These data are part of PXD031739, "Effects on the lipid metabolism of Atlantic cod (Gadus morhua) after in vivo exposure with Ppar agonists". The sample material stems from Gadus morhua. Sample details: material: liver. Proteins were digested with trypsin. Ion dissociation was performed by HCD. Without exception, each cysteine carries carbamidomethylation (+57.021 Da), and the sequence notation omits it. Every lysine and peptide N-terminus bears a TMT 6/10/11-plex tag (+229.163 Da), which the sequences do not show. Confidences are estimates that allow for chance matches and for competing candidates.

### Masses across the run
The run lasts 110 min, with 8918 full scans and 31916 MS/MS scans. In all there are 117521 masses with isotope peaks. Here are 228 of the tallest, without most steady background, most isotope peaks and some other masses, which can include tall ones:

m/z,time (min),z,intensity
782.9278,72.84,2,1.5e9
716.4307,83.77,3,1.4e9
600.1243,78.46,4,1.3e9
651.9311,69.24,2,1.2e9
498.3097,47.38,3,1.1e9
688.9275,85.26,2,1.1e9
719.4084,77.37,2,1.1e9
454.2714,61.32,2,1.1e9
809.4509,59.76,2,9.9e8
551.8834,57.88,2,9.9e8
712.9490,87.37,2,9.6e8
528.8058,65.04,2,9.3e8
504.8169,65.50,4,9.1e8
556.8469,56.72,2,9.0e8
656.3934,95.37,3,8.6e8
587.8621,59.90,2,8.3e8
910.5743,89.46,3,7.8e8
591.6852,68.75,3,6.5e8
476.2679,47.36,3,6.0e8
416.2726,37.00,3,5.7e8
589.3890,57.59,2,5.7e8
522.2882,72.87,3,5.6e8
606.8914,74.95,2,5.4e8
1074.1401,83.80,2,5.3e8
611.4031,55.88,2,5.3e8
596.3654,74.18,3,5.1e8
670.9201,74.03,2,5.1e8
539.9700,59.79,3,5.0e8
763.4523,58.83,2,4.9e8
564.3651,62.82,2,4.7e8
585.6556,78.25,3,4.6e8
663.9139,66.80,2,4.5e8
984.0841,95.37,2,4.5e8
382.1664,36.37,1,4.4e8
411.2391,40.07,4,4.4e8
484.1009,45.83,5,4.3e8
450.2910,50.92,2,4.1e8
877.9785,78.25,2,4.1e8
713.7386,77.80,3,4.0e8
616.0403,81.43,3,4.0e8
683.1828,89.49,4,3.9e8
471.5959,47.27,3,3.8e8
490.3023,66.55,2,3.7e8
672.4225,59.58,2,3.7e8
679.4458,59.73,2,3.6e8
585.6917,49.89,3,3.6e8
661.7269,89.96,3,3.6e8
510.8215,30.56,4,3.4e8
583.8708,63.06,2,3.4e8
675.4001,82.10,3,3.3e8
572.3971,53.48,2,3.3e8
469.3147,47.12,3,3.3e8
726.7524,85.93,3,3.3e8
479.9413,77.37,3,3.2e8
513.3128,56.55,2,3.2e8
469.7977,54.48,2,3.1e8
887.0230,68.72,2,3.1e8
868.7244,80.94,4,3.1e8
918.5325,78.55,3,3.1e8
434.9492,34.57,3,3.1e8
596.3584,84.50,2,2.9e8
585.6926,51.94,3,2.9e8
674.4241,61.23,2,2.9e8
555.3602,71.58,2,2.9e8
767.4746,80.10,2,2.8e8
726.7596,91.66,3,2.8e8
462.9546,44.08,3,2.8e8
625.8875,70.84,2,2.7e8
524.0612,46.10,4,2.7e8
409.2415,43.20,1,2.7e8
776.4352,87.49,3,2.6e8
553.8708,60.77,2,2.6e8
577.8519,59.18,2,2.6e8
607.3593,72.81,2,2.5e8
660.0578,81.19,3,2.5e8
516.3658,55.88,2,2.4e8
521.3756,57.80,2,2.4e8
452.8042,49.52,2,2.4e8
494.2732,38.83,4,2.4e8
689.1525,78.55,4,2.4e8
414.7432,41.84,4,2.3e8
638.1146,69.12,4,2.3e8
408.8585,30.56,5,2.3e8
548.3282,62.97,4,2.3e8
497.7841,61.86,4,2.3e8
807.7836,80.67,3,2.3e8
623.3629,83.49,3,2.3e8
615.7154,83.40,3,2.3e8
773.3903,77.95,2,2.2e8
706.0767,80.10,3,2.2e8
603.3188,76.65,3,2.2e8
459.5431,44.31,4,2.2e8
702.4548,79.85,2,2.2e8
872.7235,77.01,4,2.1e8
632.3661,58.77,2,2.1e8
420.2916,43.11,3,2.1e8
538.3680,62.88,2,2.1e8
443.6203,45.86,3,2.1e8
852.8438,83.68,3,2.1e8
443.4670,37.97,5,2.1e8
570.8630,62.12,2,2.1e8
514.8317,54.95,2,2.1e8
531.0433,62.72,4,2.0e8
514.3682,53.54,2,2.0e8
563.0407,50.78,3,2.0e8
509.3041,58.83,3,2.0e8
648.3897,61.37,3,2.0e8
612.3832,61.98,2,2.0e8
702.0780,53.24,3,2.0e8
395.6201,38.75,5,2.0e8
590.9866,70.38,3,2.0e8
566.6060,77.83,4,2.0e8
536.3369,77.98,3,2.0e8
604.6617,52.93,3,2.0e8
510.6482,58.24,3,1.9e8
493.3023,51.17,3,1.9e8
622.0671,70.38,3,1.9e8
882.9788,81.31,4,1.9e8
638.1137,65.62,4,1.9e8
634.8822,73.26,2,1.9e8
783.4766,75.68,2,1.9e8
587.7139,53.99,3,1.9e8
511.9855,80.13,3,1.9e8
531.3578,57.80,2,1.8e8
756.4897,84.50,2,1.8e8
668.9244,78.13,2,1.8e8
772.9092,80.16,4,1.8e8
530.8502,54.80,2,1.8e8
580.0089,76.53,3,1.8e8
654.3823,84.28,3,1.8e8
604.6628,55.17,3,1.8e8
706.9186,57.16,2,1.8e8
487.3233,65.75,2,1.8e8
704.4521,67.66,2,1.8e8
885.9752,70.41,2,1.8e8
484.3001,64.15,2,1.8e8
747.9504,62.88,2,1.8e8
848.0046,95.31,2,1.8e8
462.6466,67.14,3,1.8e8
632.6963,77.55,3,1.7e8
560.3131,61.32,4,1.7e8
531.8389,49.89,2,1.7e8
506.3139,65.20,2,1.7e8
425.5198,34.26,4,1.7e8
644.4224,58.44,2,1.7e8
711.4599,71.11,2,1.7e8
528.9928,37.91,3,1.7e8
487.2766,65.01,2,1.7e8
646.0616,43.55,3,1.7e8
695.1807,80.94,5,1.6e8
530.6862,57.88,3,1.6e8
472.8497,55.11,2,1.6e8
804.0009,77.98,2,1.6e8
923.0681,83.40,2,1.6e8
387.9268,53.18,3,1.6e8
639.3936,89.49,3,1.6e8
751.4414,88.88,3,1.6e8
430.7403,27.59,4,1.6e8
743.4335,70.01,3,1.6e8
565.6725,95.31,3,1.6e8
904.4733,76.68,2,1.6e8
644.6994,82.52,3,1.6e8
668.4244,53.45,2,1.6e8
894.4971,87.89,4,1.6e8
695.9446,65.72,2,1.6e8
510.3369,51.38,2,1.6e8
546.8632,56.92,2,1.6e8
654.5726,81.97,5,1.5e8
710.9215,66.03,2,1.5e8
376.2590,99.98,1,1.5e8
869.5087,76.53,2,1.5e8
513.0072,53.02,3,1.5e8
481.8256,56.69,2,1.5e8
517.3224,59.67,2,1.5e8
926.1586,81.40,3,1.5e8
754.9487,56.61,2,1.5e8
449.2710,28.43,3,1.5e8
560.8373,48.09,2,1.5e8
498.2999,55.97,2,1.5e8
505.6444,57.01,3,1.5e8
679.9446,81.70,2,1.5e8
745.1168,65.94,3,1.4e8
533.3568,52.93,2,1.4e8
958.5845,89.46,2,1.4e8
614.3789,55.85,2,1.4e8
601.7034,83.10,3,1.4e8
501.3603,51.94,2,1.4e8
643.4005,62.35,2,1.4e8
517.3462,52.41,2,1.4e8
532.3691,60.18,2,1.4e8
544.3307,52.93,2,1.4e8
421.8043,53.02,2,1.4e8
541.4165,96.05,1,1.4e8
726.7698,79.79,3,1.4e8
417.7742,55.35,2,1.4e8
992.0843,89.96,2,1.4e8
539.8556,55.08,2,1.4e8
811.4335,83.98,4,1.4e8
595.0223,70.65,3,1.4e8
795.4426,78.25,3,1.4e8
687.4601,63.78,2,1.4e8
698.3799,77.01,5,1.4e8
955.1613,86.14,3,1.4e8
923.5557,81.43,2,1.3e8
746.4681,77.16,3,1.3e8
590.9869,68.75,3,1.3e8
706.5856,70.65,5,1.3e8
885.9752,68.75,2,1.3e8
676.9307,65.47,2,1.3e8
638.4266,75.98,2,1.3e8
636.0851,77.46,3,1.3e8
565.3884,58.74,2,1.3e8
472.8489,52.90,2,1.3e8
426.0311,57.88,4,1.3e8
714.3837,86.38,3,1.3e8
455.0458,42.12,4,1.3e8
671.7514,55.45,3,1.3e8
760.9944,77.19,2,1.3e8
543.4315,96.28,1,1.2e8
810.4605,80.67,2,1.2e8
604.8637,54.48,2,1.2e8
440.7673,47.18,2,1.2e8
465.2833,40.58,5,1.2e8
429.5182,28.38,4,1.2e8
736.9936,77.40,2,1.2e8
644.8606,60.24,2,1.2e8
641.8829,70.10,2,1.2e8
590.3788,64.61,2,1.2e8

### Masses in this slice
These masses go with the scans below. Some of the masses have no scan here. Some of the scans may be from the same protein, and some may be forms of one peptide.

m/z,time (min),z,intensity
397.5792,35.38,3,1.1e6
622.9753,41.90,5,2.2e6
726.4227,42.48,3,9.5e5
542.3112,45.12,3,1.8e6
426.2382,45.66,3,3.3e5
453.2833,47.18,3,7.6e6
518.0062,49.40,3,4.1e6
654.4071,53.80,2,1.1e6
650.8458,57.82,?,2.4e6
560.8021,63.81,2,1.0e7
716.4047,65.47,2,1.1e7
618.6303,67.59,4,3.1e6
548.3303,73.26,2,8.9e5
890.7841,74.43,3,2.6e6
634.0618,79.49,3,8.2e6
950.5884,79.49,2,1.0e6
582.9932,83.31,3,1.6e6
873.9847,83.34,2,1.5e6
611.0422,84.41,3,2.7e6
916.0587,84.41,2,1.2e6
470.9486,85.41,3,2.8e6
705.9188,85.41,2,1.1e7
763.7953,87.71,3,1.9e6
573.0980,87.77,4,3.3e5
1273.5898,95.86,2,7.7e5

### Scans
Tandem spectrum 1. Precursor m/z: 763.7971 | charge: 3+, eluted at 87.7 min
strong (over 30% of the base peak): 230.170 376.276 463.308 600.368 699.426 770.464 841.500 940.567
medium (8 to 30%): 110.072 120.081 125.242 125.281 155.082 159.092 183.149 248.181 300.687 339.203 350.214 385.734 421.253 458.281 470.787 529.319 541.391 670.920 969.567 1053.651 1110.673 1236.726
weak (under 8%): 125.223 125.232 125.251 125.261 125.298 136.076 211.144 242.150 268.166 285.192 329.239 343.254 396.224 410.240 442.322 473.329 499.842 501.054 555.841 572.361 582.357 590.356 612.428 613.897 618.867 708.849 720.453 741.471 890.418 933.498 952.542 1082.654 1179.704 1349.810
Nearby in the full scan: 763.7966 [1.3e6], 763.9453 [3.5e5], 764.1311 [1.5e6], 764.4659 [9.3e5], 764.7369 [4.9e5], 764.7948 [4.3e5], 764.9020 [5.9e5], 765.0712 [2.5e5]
Annotation:
841.500,b_7
600.368,y_3
770.464,b_6
463.308,y_2
699.426,b_5
940.567,b_8
230.170,cleaved tag
376.276,y_1
1110.673,b_10
1053.651,b_9
110.072,H immonium
339.203,int. PLQ
458.281,b_2
183.149,int. PL-28
1236.726,y_10
155.082,int. GP
300.687,y_3(2+)
969.567,y_7
529.319,b_3
590.356,y_9(2+)
268.166,int. LGP
1179.704,y_9
618.867,y_10(2+)
343.254,b_1
952.542,y_7-17
211.144,int. PL
396.224,int. GPLQ
1082.654,y_8
1349.810,y_11
582.357,y_3-18
410.240,int. PLQA
242.150,int. LQ
Sequence: LDAAVAAVLGPLQAAVHSK
ID confidence: 98%
Close rivals: none
From: Cysteine--tRNA ligase, cytoplasmic (cars1, A0A8C5CYP7)

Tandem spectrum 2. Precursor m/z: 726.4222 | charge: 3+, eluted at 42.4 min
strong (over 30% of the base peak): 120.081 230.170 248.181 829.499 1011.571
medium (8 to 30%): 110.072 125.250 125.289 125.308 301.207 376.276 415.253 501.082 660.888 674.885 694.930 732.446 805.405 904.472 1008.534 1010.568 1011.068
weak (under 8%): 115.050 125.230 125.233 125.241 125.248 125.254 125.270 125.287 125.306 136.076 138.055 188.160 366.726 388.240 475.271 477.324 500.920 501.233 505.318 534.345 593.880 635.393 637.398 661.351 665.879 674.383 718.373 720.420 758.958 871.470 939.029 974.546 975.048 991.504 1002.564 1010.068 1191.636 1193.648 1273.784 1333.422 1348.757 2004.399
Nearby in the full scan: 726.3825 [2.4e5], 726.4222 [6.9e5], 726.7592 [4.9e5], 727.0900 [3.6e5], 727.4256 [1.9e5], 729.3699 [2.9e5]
Annotation:
829.499,y_6
230.170,cleaved tag
674.885,b_9(2+)
732.446,y_5
376.276,y_1
415.253,y_6(2+)
805.405,b_6
301.207,b_1
904.472,b_7
475.271,b_3
534.345,y_3
388.240,b_2
991.504,b_8
665.879,b_9-18(2+)
635.393,y_4
939.029,y_14(2+)
758.958,y_11(2+)
637.398,y_8(2+)
718.373,b_5
477.324,y_2
1348.757,b_9
720.420,p-18(3+)
366.726,y_5(2+)
593.880,y_7(2+)
661.351,b_4
1273.784,y_8
Sequence: ASSWGSVSKPPTGTK
ID confidence: 99%
Close rivals: none
From: GYF domain-containing protein (A0A8C4ZAN6)

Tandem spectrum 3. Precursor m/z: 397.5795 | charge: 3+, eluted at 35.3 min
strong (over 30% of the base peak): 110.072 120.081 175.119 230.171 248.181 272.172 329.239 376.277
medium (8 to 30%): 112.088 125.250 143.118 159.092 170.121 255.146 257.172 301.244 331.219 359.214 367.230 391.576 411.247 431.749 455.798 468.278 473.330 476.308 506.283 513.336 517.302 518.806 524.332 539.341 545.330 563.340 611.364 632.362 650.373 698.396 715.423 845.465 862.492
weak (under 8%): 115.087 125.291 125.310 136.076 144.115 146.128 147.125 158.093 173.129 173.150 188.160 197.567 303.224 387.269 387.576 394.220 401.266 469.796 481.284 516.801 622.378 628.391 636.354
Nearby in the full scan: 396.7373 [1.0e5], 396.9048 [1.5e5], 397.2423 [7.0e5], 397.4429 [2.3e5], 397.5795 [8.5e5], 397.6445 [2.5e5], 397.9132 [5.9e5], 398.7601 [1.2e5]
Annotation:
230.171,cleaved tag
120.081,F immonium
329.239,b_1
175.119,y_1
272.172,y_2
476.308,b_2
411.247,y_3-17
431.749,y_7(2+)
698.396,y_6-17
650.373,b_4
563.340,b_3
611.364,y_5-17
845.465,y_7-17
524.332,y_4-17
545.330,b_3-18
255.146,y_2-17
301.244,a_1
862.492,y_7
112.088,R-17 immonium
632.362,b_4-18
391.576,p-18(3+)
715.423,y_6
158.093,y_1-17
622.378,a_4
628.391,y_5
Sequence: VFSSIRPR
ID confidence: 99%
Close rivals: none
From: NAD kinase 2, mitochondrial (nadk2, A0A8C4Z9X5)

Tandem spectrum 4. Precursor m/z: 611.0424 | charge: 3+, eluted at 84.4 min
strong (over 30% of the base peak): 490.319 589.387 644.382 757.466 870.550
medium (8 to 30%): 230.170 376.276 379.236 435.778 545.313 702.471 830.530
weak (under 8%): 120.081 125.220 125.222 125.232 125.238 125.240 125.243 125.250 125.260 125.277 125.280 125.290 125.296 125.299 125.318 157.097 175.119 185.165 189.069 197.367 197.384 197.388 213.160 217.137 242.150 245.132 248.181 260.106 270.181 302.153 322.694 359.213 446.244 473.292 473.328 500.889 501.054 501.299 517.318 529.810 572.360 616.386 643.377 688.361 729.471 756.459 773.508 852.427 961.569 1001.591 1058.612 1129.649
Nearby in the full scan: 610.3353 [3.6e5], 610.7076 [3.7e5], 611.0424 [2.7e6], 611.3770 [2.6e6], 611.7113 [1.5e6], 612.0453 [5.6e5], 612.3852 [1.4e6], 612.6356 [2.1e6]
Annotation:
757.466,b_5
644.382,b_4
490.319,y_2
589.387,y_3
870.550,b_6
230.170,cleaved tag
376.276,y_1
545.313,b_3
702.471,y_4
830.530,y_6
302.153,int. IMG
189.069,int. MG
260.106,int. MGA
473.292,y_2-17
1058.612,b_8
961.569,y_7
729.471,a_5
1129.649,b_9
517.318,a_3
773.508,y_5
446.244,b_2
185.165,int. VI-28
242.150,int. GAL
245.132,int. IM
572.360,y_3-17
1001.591,b_7
217.137,int. IM-28
359.213,b_1
213.160,int. VI
616.386,a_4
Sequence: ESVVIIMGALVNK
ID confidence: 99%
Close rivals: none
From: Vitellogenin domain-containing protein (mttp, A0A8C5AN68)

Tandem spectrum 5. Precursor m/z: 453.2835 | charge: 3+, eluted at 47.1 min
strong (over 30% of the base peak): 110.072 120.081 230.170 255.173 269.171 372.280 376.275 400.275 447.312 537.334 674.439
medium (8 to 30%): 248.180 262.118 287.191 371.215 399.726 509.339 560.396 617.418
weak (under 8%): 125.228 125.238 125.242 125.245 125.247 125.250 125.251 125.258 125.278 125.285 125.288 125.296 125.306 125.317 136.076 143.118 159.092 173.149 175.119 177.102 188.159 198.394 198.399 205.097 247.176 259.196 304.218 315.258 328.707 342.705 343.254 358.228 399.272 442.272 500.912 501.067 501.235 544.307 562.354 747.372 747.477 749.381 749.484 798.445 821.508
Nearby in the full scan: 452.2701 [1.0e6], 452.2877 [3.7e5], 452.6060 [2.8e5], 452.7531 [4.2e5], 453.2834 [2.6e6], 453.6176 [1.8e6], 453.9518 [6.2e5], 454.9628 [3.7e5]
Annotation:
400.275,b_2
110.072,H immonium
120.081,F immonium
537.334,b_3
447.312,y_2
674.439,y_5
230.170,cleaved tag
376.275,y_1
269.171,b_3(2+)
372.280,a_2
509.339,a_3
287.191,b_1
617.418,y_4
399.726,b_6(2+)
371.215,b_5(2+)
560.396,y_3
262.118,int. FGG
821.508,y_6
205.097,int. FG
798.445,b_6
342.705,b_4(2+)
177.102,int. FG-28
259.196,a_1
Sequence: GLHFGGLAK
ID confidence: 99%
Close rivals: none
From: Cytochrome b-c1 complex subunit 8 (uqcrq, A0A8C5F541)

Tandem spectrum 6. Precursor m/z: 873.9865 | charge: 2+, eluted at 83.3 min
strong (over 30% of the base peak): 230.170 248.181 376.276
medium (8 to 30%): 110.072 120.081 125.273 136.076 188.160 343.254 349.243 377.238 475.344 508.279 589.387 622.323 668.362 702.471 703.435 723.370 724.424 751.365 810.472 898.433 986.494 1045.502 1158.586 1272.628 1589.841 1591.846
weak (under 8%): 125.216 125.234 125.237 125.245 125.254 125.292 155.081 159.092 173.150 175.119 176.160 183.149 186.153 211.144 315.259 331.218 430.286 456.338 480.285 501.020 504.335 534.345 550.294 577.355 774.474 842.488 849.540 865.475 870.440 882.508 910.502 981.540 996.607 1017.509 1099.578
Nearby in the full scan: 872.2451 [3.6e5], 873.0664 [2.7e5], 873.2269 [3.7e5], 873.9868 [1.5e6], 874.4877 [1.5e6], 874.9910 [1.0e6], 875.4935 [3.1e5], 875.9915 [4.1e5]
Annotation:
230.170,cleaved tag
376.276,y_1
751.365,b_4
377.238,b_1
120.081,F immonium
898.433,b_5
1045.502,b_6
589.387,y_3
475.344,y_2
349.243,a_1
702.471,y_4
723.370,a_4
622.323,b_3
1158.586,b_7
1272.628,b_8
508.279,b_2
849.540,y_5
996.607,y_6
870.440,a_5
865.475,p-17(2+)
1017.509,a_6
480.285,a_2
Sequence: FMNEFFLNVK
ID confidence: 99%
Close rivals: none
From: Cysteine--tRNA ligase, cytoplasmic (cars1, A0A8C5CYP7)

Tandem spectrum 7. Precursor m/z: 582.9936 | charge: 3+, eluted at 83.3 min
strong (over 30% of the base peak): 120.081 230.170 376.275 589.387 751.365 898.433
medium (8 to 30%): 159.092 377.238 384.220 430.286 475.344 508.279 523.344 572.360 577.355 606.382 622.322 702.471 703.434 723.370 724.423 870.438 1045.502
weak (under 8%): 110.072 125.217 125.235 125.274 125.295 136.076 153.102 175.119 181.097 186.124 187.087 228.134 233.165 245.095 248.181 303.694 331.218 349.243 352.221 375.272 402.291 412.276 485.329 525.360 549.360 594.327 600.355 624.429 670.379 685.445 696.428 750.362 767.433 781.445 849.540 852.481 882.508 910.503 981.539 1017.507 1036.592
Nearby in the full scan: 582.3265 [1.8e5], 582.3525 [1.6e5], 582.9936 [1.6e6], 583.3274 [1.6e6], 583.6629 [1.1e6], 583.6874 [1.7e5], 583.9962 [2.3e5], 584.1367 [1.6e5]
Same neutral mass as scan 6, at another charge and at about the same time. Recurring here: scan 6's b_4, b_5, b_6, y_1, y_2, y_3, y_4 and y_5.
Annotation:
120.081,F immonium
751.365,b_4
376.275,y_1
898.433,b_5
589.387,y_3
230.170,cleaved tag
475.344,y_2
622.322,b_3
723.370,a_4
870.438,a_5
702.471,y_4
1045.502,b_6
572.360,y_3-17
508.279,b_2
377.238,b_1
1017.507,a_6
685.445,y_4-17
849.540,y_5
594.327,a_3
228.134,int. LN
349.243,a_1
Sequence: FMNEFFLNVK
ID confidence: 99%
Close rivals: none
From: Cysteine--tRNA ligase, cytoplasmic (cars1, A0A8C5CYP7)

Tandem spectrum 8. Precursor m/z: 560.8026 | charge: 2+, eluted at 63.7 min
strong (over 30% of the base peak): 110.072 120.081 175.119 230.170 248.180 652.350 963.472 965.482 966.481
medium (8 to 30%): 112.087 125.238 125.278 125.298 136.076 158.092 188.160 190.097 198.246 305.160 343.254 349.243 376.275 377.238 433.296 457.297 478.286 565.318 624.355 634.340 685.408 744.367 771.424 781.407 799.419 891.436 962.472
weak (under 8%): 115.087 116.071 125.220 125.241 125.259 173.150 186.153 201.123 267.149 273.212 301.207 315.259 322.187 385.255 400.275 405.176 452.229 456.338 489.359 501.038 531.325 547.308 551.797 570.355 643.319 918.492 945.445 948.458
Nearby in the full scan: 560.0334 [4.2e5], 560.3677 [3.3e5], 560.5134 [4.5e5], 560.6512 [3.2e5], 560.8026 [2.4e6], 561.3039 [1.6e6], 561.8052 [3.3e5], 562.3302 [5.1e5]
Annotation:
120.081,F immonium
230.170,cleaved tag
175.119,y_1
652.350,b_4
799.419,b_5
771.424,a_5
305.160,y_2-17
744.367,y_6
158.092,y_1-17
634.340,b_4-18
377.238,b_1
565.318,b_3
624.355,a_4
478.286,b_2
781.407,b_5-18
112.087,R-17 immonium
349.243,a_1
643.319,y_5
322.187,y_2
551.797,p-18(2+)
452.229,y_3-17
547.308,b_3-18
Sequence: FTSSFFR
ID confidence: 99%
Close rivals: none
From: Cytochrome b-c1 complex subunit 8 (uqcrq, A0A8C5F541)

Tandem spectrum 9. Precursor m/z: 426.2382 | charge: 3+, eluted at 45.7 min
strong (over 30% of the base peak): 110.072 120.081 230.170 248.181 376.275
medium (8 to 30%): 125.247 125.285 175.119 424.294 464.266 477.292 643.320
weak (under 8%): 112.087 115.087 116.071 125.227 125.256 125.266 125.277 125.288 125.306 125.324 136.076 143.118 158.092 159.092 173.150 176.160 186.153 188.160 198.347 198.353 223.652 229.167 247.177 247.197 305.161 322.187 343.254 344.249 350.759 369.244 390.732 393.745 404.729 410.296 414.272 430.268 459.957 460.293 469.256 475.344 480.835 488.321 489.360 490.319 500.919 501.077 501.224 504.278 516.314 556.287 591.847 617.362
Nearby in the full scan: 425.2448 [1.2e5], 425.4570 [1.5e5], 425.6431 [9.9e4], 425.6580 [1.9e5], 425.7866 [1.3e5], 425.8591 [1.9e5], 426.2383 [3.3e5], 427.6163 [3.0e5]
Compared with scan 8, this peptide measures about 156.10 Da heavier. Recurring here: scan 8's y_1, y_2 and y_5.
Annotation:
230.170,cleaved tag
120.081,F immonium
175.119,y_1
643.320,y_5
556.287,y_4
158.092,y_1-17
469.256,y_3
322.187,y_2
404.729,b_5(2+)
516.314,b_2-17
112.087,R-17 immonium
305.161,y_2-17
617.362,b_3-17
Sequence: RFTSSFFR
ID confidence: 99%
Close rivals: none
From: Cytochrome b-c1 complex subunit 8 (uqcrq, A0A8C5F541)

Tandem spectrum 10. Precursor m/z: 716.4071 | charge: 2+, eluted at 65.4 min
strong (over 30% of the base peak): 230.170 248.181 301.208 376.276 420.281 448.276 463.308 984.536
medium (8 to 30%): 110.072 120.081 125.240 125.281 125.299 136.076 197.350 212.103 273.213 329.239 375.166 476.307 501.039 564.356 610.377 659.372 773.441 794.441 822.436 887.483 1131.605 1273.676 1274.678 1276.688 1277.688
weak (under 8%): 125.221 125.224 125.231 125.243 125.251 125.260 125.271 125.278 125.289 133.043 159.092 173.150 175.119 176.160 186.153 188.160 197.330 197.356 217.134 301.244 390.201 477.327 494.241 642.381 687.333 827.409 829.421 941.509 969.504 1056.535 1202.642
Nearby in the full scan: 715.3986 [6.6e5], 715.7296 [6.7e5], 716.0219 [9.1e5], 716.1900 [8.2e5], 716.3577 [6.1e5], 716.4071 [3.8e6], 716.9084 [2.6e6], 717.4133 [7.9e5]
Annotation:
230.170,cleaved tag
301.208,b_1
984.536,y_6
448.276,b_2
420.281,a_2
376.276,y_1
463.308,y_2
273.213,a_1
136.076,Y immonium
610.377,y_3
120.081,F immonium
773.441,y_4
1131.605,y_7
212.103,int. PN
887.483,y_5
822.436,b_5
375.166,int. PNY
659.372,b_4
794.441,a_5
969.504,b_6
941.509,a_6
1056.535,b_7
Sequence: AFPNYFSK
ID confidence: 99%
Close rivals: none
From: Cytochrome b-c1 complex subunit 8 (uqcrq, A0A8C5F541)

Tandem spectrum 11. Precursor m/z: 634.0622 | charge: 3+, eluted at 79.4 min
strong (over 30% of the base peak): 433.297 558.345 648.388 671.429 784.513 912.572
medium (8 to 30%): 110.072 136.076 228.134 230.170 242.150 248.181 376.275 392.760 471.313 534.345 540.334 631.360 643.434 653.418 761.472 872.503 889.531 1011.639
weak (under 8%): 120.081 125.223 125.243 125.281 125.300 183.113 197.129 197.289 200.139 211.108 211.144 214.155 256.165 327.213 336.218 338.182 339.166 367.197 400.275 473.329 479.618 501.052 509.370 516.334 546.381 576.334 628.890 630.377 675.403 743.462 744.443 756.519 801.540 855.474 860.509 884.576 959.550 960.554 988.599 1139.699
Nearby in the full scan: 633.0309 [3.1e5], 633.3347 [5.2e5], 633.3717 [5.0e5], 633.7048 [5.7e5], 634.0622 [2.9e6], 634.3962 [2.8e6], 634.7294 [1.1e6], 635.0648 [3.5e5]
Annotation:
671.429,b_5
784.513,b_6
648.388,y_4
433.297,y_2
558.345,b_4
912.572,b_7
534.345,y_3
761.472,y_5
230.170,cleaved tag
376.275,y_1
643.434,a_5
242.150,int. LQ
540.334,b_4-18
631.360,y_4-17
889.531,y_6
471.313,b_3
228.134,int. QV
653.418,b_5-18
872.503,y_6-17
1011.639,b_8
630.377,y_4-18
400.275,b_2
744.443,y_5-17
988.599,y_7
884.576,a_7
743.462,y_5-18
200.139,int. QV-28
516.334,y_3-18
756.519,a_6
1139.699,b_9
214.155,int. LQ-28
Sequence: GLASLLQVQLNTGK
ID confidence: 99%
Close rivals: none
From: Vitellogenin domain-containing protein (mttp, A0A8C5AN68)

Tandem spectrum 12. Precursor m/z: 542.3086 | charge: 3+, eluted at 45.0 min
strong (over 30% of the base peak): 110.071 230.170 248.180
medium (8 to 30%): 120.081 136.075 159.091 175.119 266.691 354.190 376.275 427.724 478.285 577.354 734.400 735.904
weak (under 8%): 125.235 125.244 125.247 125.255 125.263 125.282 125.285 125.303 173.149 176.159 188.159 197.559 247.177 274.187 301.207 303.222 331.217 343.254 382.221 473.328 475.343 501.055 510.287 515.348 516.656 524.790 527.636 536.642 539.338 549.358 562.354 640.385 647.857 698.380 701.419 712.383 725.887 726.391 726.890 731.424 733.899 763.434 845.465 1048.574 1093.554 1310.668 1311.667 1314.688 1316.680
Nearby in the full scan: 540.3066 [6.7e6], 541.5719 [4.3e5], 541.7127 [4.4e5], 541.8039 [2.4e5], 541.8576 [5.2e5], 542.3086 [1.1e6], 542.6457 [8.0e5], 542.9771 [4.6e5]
Annotation:
230.170,cleaved tag
577.354,b_3
159.091,W immonium
175.119,y_1
478.285,b_2
120.081,F immonium
266.691,y_2(2+)
331.217,b_1
647.857,y_8(2+)
763.434,b_4
845.465,y_5-17
731.424,y_4-17
549.358,a_3
524.790,y_6(2+)
1048.574,y_6
303.222,a_1
515.348,y_2-17
1093.554,b_7
Sequence: TFVWNSEKR
ID confidence: 90%
Close rivals: none
From: Sodium/potassium-transporting ATPase subunit beta (A0A8C5CTE2)

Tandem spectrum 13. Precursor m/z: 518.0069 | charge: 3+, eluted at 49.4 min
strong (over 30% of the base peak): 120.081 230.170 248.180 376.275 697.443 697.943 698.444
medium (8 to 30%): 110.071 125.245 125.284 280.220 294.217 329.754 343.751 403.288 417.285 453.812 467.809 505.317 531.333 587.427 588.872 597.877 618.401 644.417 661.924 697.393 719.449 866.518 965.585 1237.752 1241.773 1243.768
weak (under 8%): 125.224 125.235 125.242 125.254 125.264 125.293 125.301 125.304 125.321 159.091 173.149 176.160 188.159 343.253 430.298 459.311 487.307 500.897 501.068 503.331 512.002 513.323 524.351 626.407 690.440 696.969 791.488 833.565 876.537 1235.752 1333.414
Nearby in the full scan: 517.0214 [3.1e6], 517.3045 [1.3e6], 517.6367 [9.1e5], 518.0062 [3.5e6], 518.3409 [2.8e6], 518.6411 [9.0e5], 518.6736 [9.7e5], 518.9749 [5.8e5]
Annotation:
230.170,cleaved tag
376.275,y_1
120.081,F immonium
505.317,y_2
417.285,b_3(2+)
467.809,b_4(2+)
719.449,y_4
343.751,b_2(2+)
618.401,y_3
866.518,y_5
294.217,b_1(2+)
588.872,b_6(2+)
587.427,b_1
965.585,y_6
524.351,b_5(2+)
512.002,p-18(3+)
833.565,b_3
487.307,y_2-18
Sequence: KVFTLEK
ID confidence: 99%
Close rivals: none
From: WD repeat domain 1 (A0A8C4ZCZ7)

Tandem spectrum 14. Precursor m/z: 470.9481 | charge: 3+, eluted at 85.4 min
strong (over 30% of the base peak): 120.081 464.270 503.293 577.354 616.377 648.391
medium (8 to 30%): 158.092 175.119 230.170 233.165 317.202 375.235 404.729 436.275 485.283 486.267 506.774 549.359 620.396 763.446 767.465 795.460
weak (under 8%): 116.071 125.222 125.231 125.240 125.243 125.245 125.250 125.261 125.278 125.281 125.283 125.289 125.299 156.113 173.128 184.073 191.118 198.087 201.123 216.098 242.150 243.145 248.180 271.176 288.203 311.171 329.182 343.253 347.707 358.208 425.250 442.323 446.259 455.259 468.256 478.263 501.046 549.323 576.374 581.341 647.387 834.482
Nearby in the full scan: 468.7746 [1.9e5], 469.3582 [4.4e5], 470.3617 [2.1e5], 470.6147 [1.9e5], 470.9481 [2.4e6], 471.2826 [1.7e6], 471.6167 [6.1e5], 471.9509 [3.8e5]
Annotation:
648.391,b_4
120.081,F immonium
577.354,b_3
503.293,y_4
464.270,b_2
616.377,y_5
375.235,y_3
795.460,b_5
175.119,y_1
763.446,y_6
317.202,b_1
549.359,a_3
436.275,a_2
486.267,y_4-17
230.170,cleaved tag
485.283,y_4-18
620.396,a_4
767.465,a_5
158.092,y_1-17
834.482,y_7
288.203,y_2
173.128,int. SI-28
271.176,y_2-17
242.150,int. IQ
198.087,int. QS-18
446.259,b_2-18
201.123,int. SI
358.208,y_3-17
311.171,int. IQS-18
329.182,int. IQS
243.145,y_4-18(2+)
216.098,int. QS
Sequence: SFLAFIQSIR
ID confidence: 99%
Close rivals: none
From: Vitellogenin domain-containing protein (mttp, A0A8C5AN68)

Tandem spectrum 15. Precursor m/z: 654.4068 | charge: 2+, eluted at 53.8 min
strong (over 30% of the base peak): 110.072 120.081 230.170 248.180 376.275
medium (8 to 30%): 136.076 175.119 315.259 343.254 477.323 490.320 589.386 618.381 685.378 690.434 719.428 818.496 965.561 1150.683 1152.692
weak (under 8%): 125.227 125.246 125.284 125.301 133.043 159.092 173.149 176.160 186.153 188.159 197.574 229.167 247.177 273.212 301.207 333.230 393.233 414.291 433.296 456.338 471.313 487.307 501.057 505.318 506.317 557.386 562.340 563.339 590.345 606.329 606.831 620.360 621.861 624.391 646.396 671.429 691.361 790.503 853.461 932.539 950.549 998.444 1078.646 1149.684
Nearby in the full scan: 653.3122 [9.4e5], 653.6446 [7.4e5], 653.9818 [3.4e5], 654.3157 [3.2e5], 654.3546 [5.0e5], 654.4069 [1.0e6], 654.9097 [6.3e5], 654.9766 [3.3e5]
Annotation:
230.170,cleaved tag
120.081,F immonium
376.275,y_1
343.254,b_1
490.320,b_2
315.259,a_1
818.496,b_5
965.561,y_6
618.381,b_3
690.434,y_4
719.428,b_4
589.386,y_3
932.539,b_6
790.503,a_5
Sequence: LFQTVNK
ID confidence: 98%
Close rivals: none
From: GYF domain-containing protein (A0A8C4ZAN6)

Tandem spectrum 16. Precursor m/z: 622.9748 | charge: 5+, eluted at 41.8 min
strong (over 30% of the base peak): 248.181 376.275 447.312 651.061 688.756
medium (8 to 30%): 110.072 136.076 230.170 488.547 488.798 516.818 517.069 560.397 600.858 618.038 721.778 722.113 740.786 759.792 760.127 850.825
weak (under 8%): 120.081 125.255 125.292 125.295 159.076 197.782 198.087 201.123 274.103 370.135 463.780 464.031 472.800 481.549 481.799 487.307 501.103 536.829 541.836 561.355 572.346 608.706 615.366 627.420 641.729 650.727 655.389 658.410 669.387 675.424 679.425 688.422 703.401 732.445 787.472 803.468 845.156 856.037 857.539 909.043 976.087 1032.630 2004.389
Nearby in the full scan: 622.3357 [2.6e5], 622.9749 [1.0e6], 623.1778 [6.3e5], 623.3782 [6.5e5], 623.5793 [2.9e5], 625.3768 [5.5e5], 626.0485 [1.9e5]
Annotation: none made
Sequence: no peptide assigned

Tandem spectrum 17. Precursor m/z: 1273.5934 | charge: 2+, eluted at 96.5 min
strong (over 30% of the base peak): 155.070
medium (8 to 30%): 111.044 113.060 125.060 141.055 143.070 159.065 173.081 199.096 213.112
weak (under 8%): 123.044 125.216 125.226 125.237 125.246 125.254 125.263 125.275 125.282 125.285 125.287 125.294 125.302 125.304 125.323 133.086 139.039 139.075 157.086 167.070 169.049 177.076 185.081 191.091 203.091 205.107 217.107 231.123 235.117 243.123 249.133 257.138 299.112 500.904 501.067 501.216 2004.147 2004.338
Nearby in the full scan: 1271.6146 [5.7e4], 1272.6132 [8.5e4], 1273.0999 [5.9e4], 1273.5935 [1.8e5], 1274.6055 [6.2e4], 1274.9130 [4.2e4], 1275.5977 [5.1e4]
Annotation: none made
Sequence: unknown

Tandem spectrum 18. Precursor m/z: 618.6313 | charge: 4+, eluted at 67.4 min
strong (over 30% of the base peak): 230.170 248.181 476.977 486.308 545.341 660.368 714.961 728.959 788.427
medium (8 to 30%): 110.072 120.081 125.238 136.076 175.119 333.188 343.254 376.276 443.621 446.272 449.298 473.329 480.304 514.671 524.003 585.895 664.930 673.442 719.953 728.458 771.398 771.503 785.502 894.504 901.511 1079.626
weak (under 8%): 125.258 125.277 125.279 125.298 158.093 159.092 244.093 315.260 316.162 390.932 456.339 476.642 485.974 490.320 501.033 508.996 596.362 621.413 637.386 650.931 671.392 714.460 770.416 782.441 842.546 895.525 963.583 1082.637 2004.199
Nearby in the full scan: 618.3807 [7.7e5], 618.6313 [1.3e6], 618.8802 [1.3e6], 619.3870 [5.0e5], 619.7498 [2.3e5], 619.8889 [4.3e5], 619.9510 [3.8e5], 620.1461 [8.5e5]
Annotation:
728.959,b_7(2+)
788.427,y_7
486.308,b_7(3+)
230.170,cleaved tag
545.341,y_5
660.368,y_6
901.511,y_8
785.502,b_8(2+)
664.930,b_6(2+)
446.272,y_4
524.003,b_8(3+)
175.119,y_1
771.398,y_7-17
333.188,y_3
719.953,b_7-18(2+)
585.895,b_4(2+)
443.621,b_6(3+)
770.416,y_7-18
390.932,b_4(3+)
621.413,b_5(2+)
158.093,y_1-17
963.583,b_11(2+)
244.093,int. QD
316.162,y_3-17
Sequence: KKPEASQIIQDVLSAR picked at isotope +1
ID confidence: 99%
Close rivals: none
From: Cysteine--tRNA ligase, cytoplasmic (cars1, A0A8C5CYP7)

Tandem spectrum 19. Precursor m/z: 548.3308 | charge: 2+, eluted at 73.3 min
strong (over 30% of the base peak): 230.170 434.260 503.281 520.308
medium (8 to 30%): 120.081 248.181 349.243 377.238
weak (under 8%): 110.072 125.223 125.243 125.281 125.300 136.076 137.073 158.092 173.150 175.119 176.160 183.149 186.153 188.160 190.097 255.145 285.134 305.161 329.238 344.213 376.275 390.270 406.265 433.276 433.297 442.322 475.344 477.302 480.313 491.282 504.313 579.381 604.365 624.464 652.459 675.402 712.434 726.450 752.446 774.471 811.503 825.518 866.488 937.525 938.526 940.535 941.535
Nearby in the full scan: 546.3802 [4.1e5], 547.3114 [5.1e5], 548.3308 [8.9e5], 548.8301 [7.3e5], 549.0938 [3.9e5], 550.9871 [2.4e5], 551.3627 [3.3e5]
Annotation:
230.170,cleaved tag
120.081,F immonium
675.402,b_4
175.119,y_1
604.365,b_3
491.282,b_2
774.471,b_5
344.213,b_1
305.161,y_2-17
158.092,y_1-17
752.446,y_6
Sequence: NFLAVFR
ID confidence: 90%
Close rivals: none
From: tRNA (guanine-N(7)-)-methyltransferase (METTL1, A0A8C4YWF8)

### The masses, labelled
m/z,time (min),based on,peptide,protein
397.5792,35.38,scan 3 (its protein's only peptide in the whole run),VFSSIRPR,nadk2 (rests on one peptide)
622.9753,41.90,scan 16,unknown,-
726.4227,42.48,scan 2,ASSWGSVSKPPTGTK,GYF domain-containing protein (A0A8C4ZAN6)
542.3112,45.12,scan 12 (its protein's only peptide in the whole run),TFVWNSEKR,Sodium/potassium-transporting ATPase subunit beta (A0A8C5CTE2) (rests on one peptide)
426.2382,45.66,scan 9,RFTSSFFR,uqcrq
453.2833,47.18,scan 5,GLHFGGLAK,uqcrq
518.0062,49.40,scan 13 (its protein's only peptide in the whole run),KVFTLEK,WD repeat domain 1 (A0A8C4ZCZ7) (rests on one peptide)
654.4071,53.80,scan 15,LFQTVNK,GYF domain-containing protein (A0A8C4ZAN6)
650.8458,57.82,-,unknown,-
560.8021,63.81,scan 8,FTSSFFR,uqcrq
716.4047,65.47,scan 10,AFPNYFSK,uqcrq
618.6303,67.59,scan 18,KKPEASQIIQDVLSAR picked at isotope +1,cars1
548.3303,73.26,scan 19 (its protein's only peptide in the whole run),NFLAVFR,METTL1 (rests on one peptide)
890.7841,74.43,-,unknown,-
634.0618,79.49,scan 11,GLASLLQVQLNTGK,mttp
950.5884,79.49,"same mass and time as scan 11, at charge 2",GLASLLQVQLNTGK,mttp
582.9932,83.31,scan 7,FMNEFFLNVK,cars1
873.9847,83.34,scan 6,FMNEFFLNVK,cars1
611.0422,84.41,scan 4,ESVVIIMGALVNK,mttp
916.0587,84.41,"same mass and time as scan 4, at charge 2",ESVVIIMGALVNK,mttp
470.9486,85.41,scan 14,SFLAFIQSIR,mttp
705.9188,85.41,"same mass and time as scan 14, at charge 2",SFLAFIQSIR,mttp
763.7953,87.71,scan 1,LDAAVAAVLGPLQAAVHSK,cars1
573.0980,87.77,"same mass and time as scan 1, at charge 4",LDAAVAAVLGPLQAAVHSK,cars1
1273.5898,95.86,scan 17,unknown,-

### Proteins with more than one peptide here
- Scans 1, 6, 7 and 18: 3 peptides of Cysteine--tRNA ligase, cytoplasmic (cars1, A0A8C5CYP7). These scans cover residues 194-209, 231-249 and 530-539 of its 818 residues.
- Scans 2 and 15: 2 peptides of GYF domain-containing protein (A0A8C4ZAN6). These scans cover residues 1045-1059 and 1211-1217 of its 1418 residues.
- Scans 4, 11 and 14: 3 peptides of Vitellogenin domain-containing protein (mttp, A0A8C5AN68). These scans cover residues 143-156, 362-371 and 460-472 of its 916 residues.
- Scans 5, 8, 9 and 10: 4 peptides of Cytochrome b-c1 complex subunit 8 (uqcrq, A0A8C5F541). These scans cover residues 2-10, 26-33 and 41-48 of its 82 residues.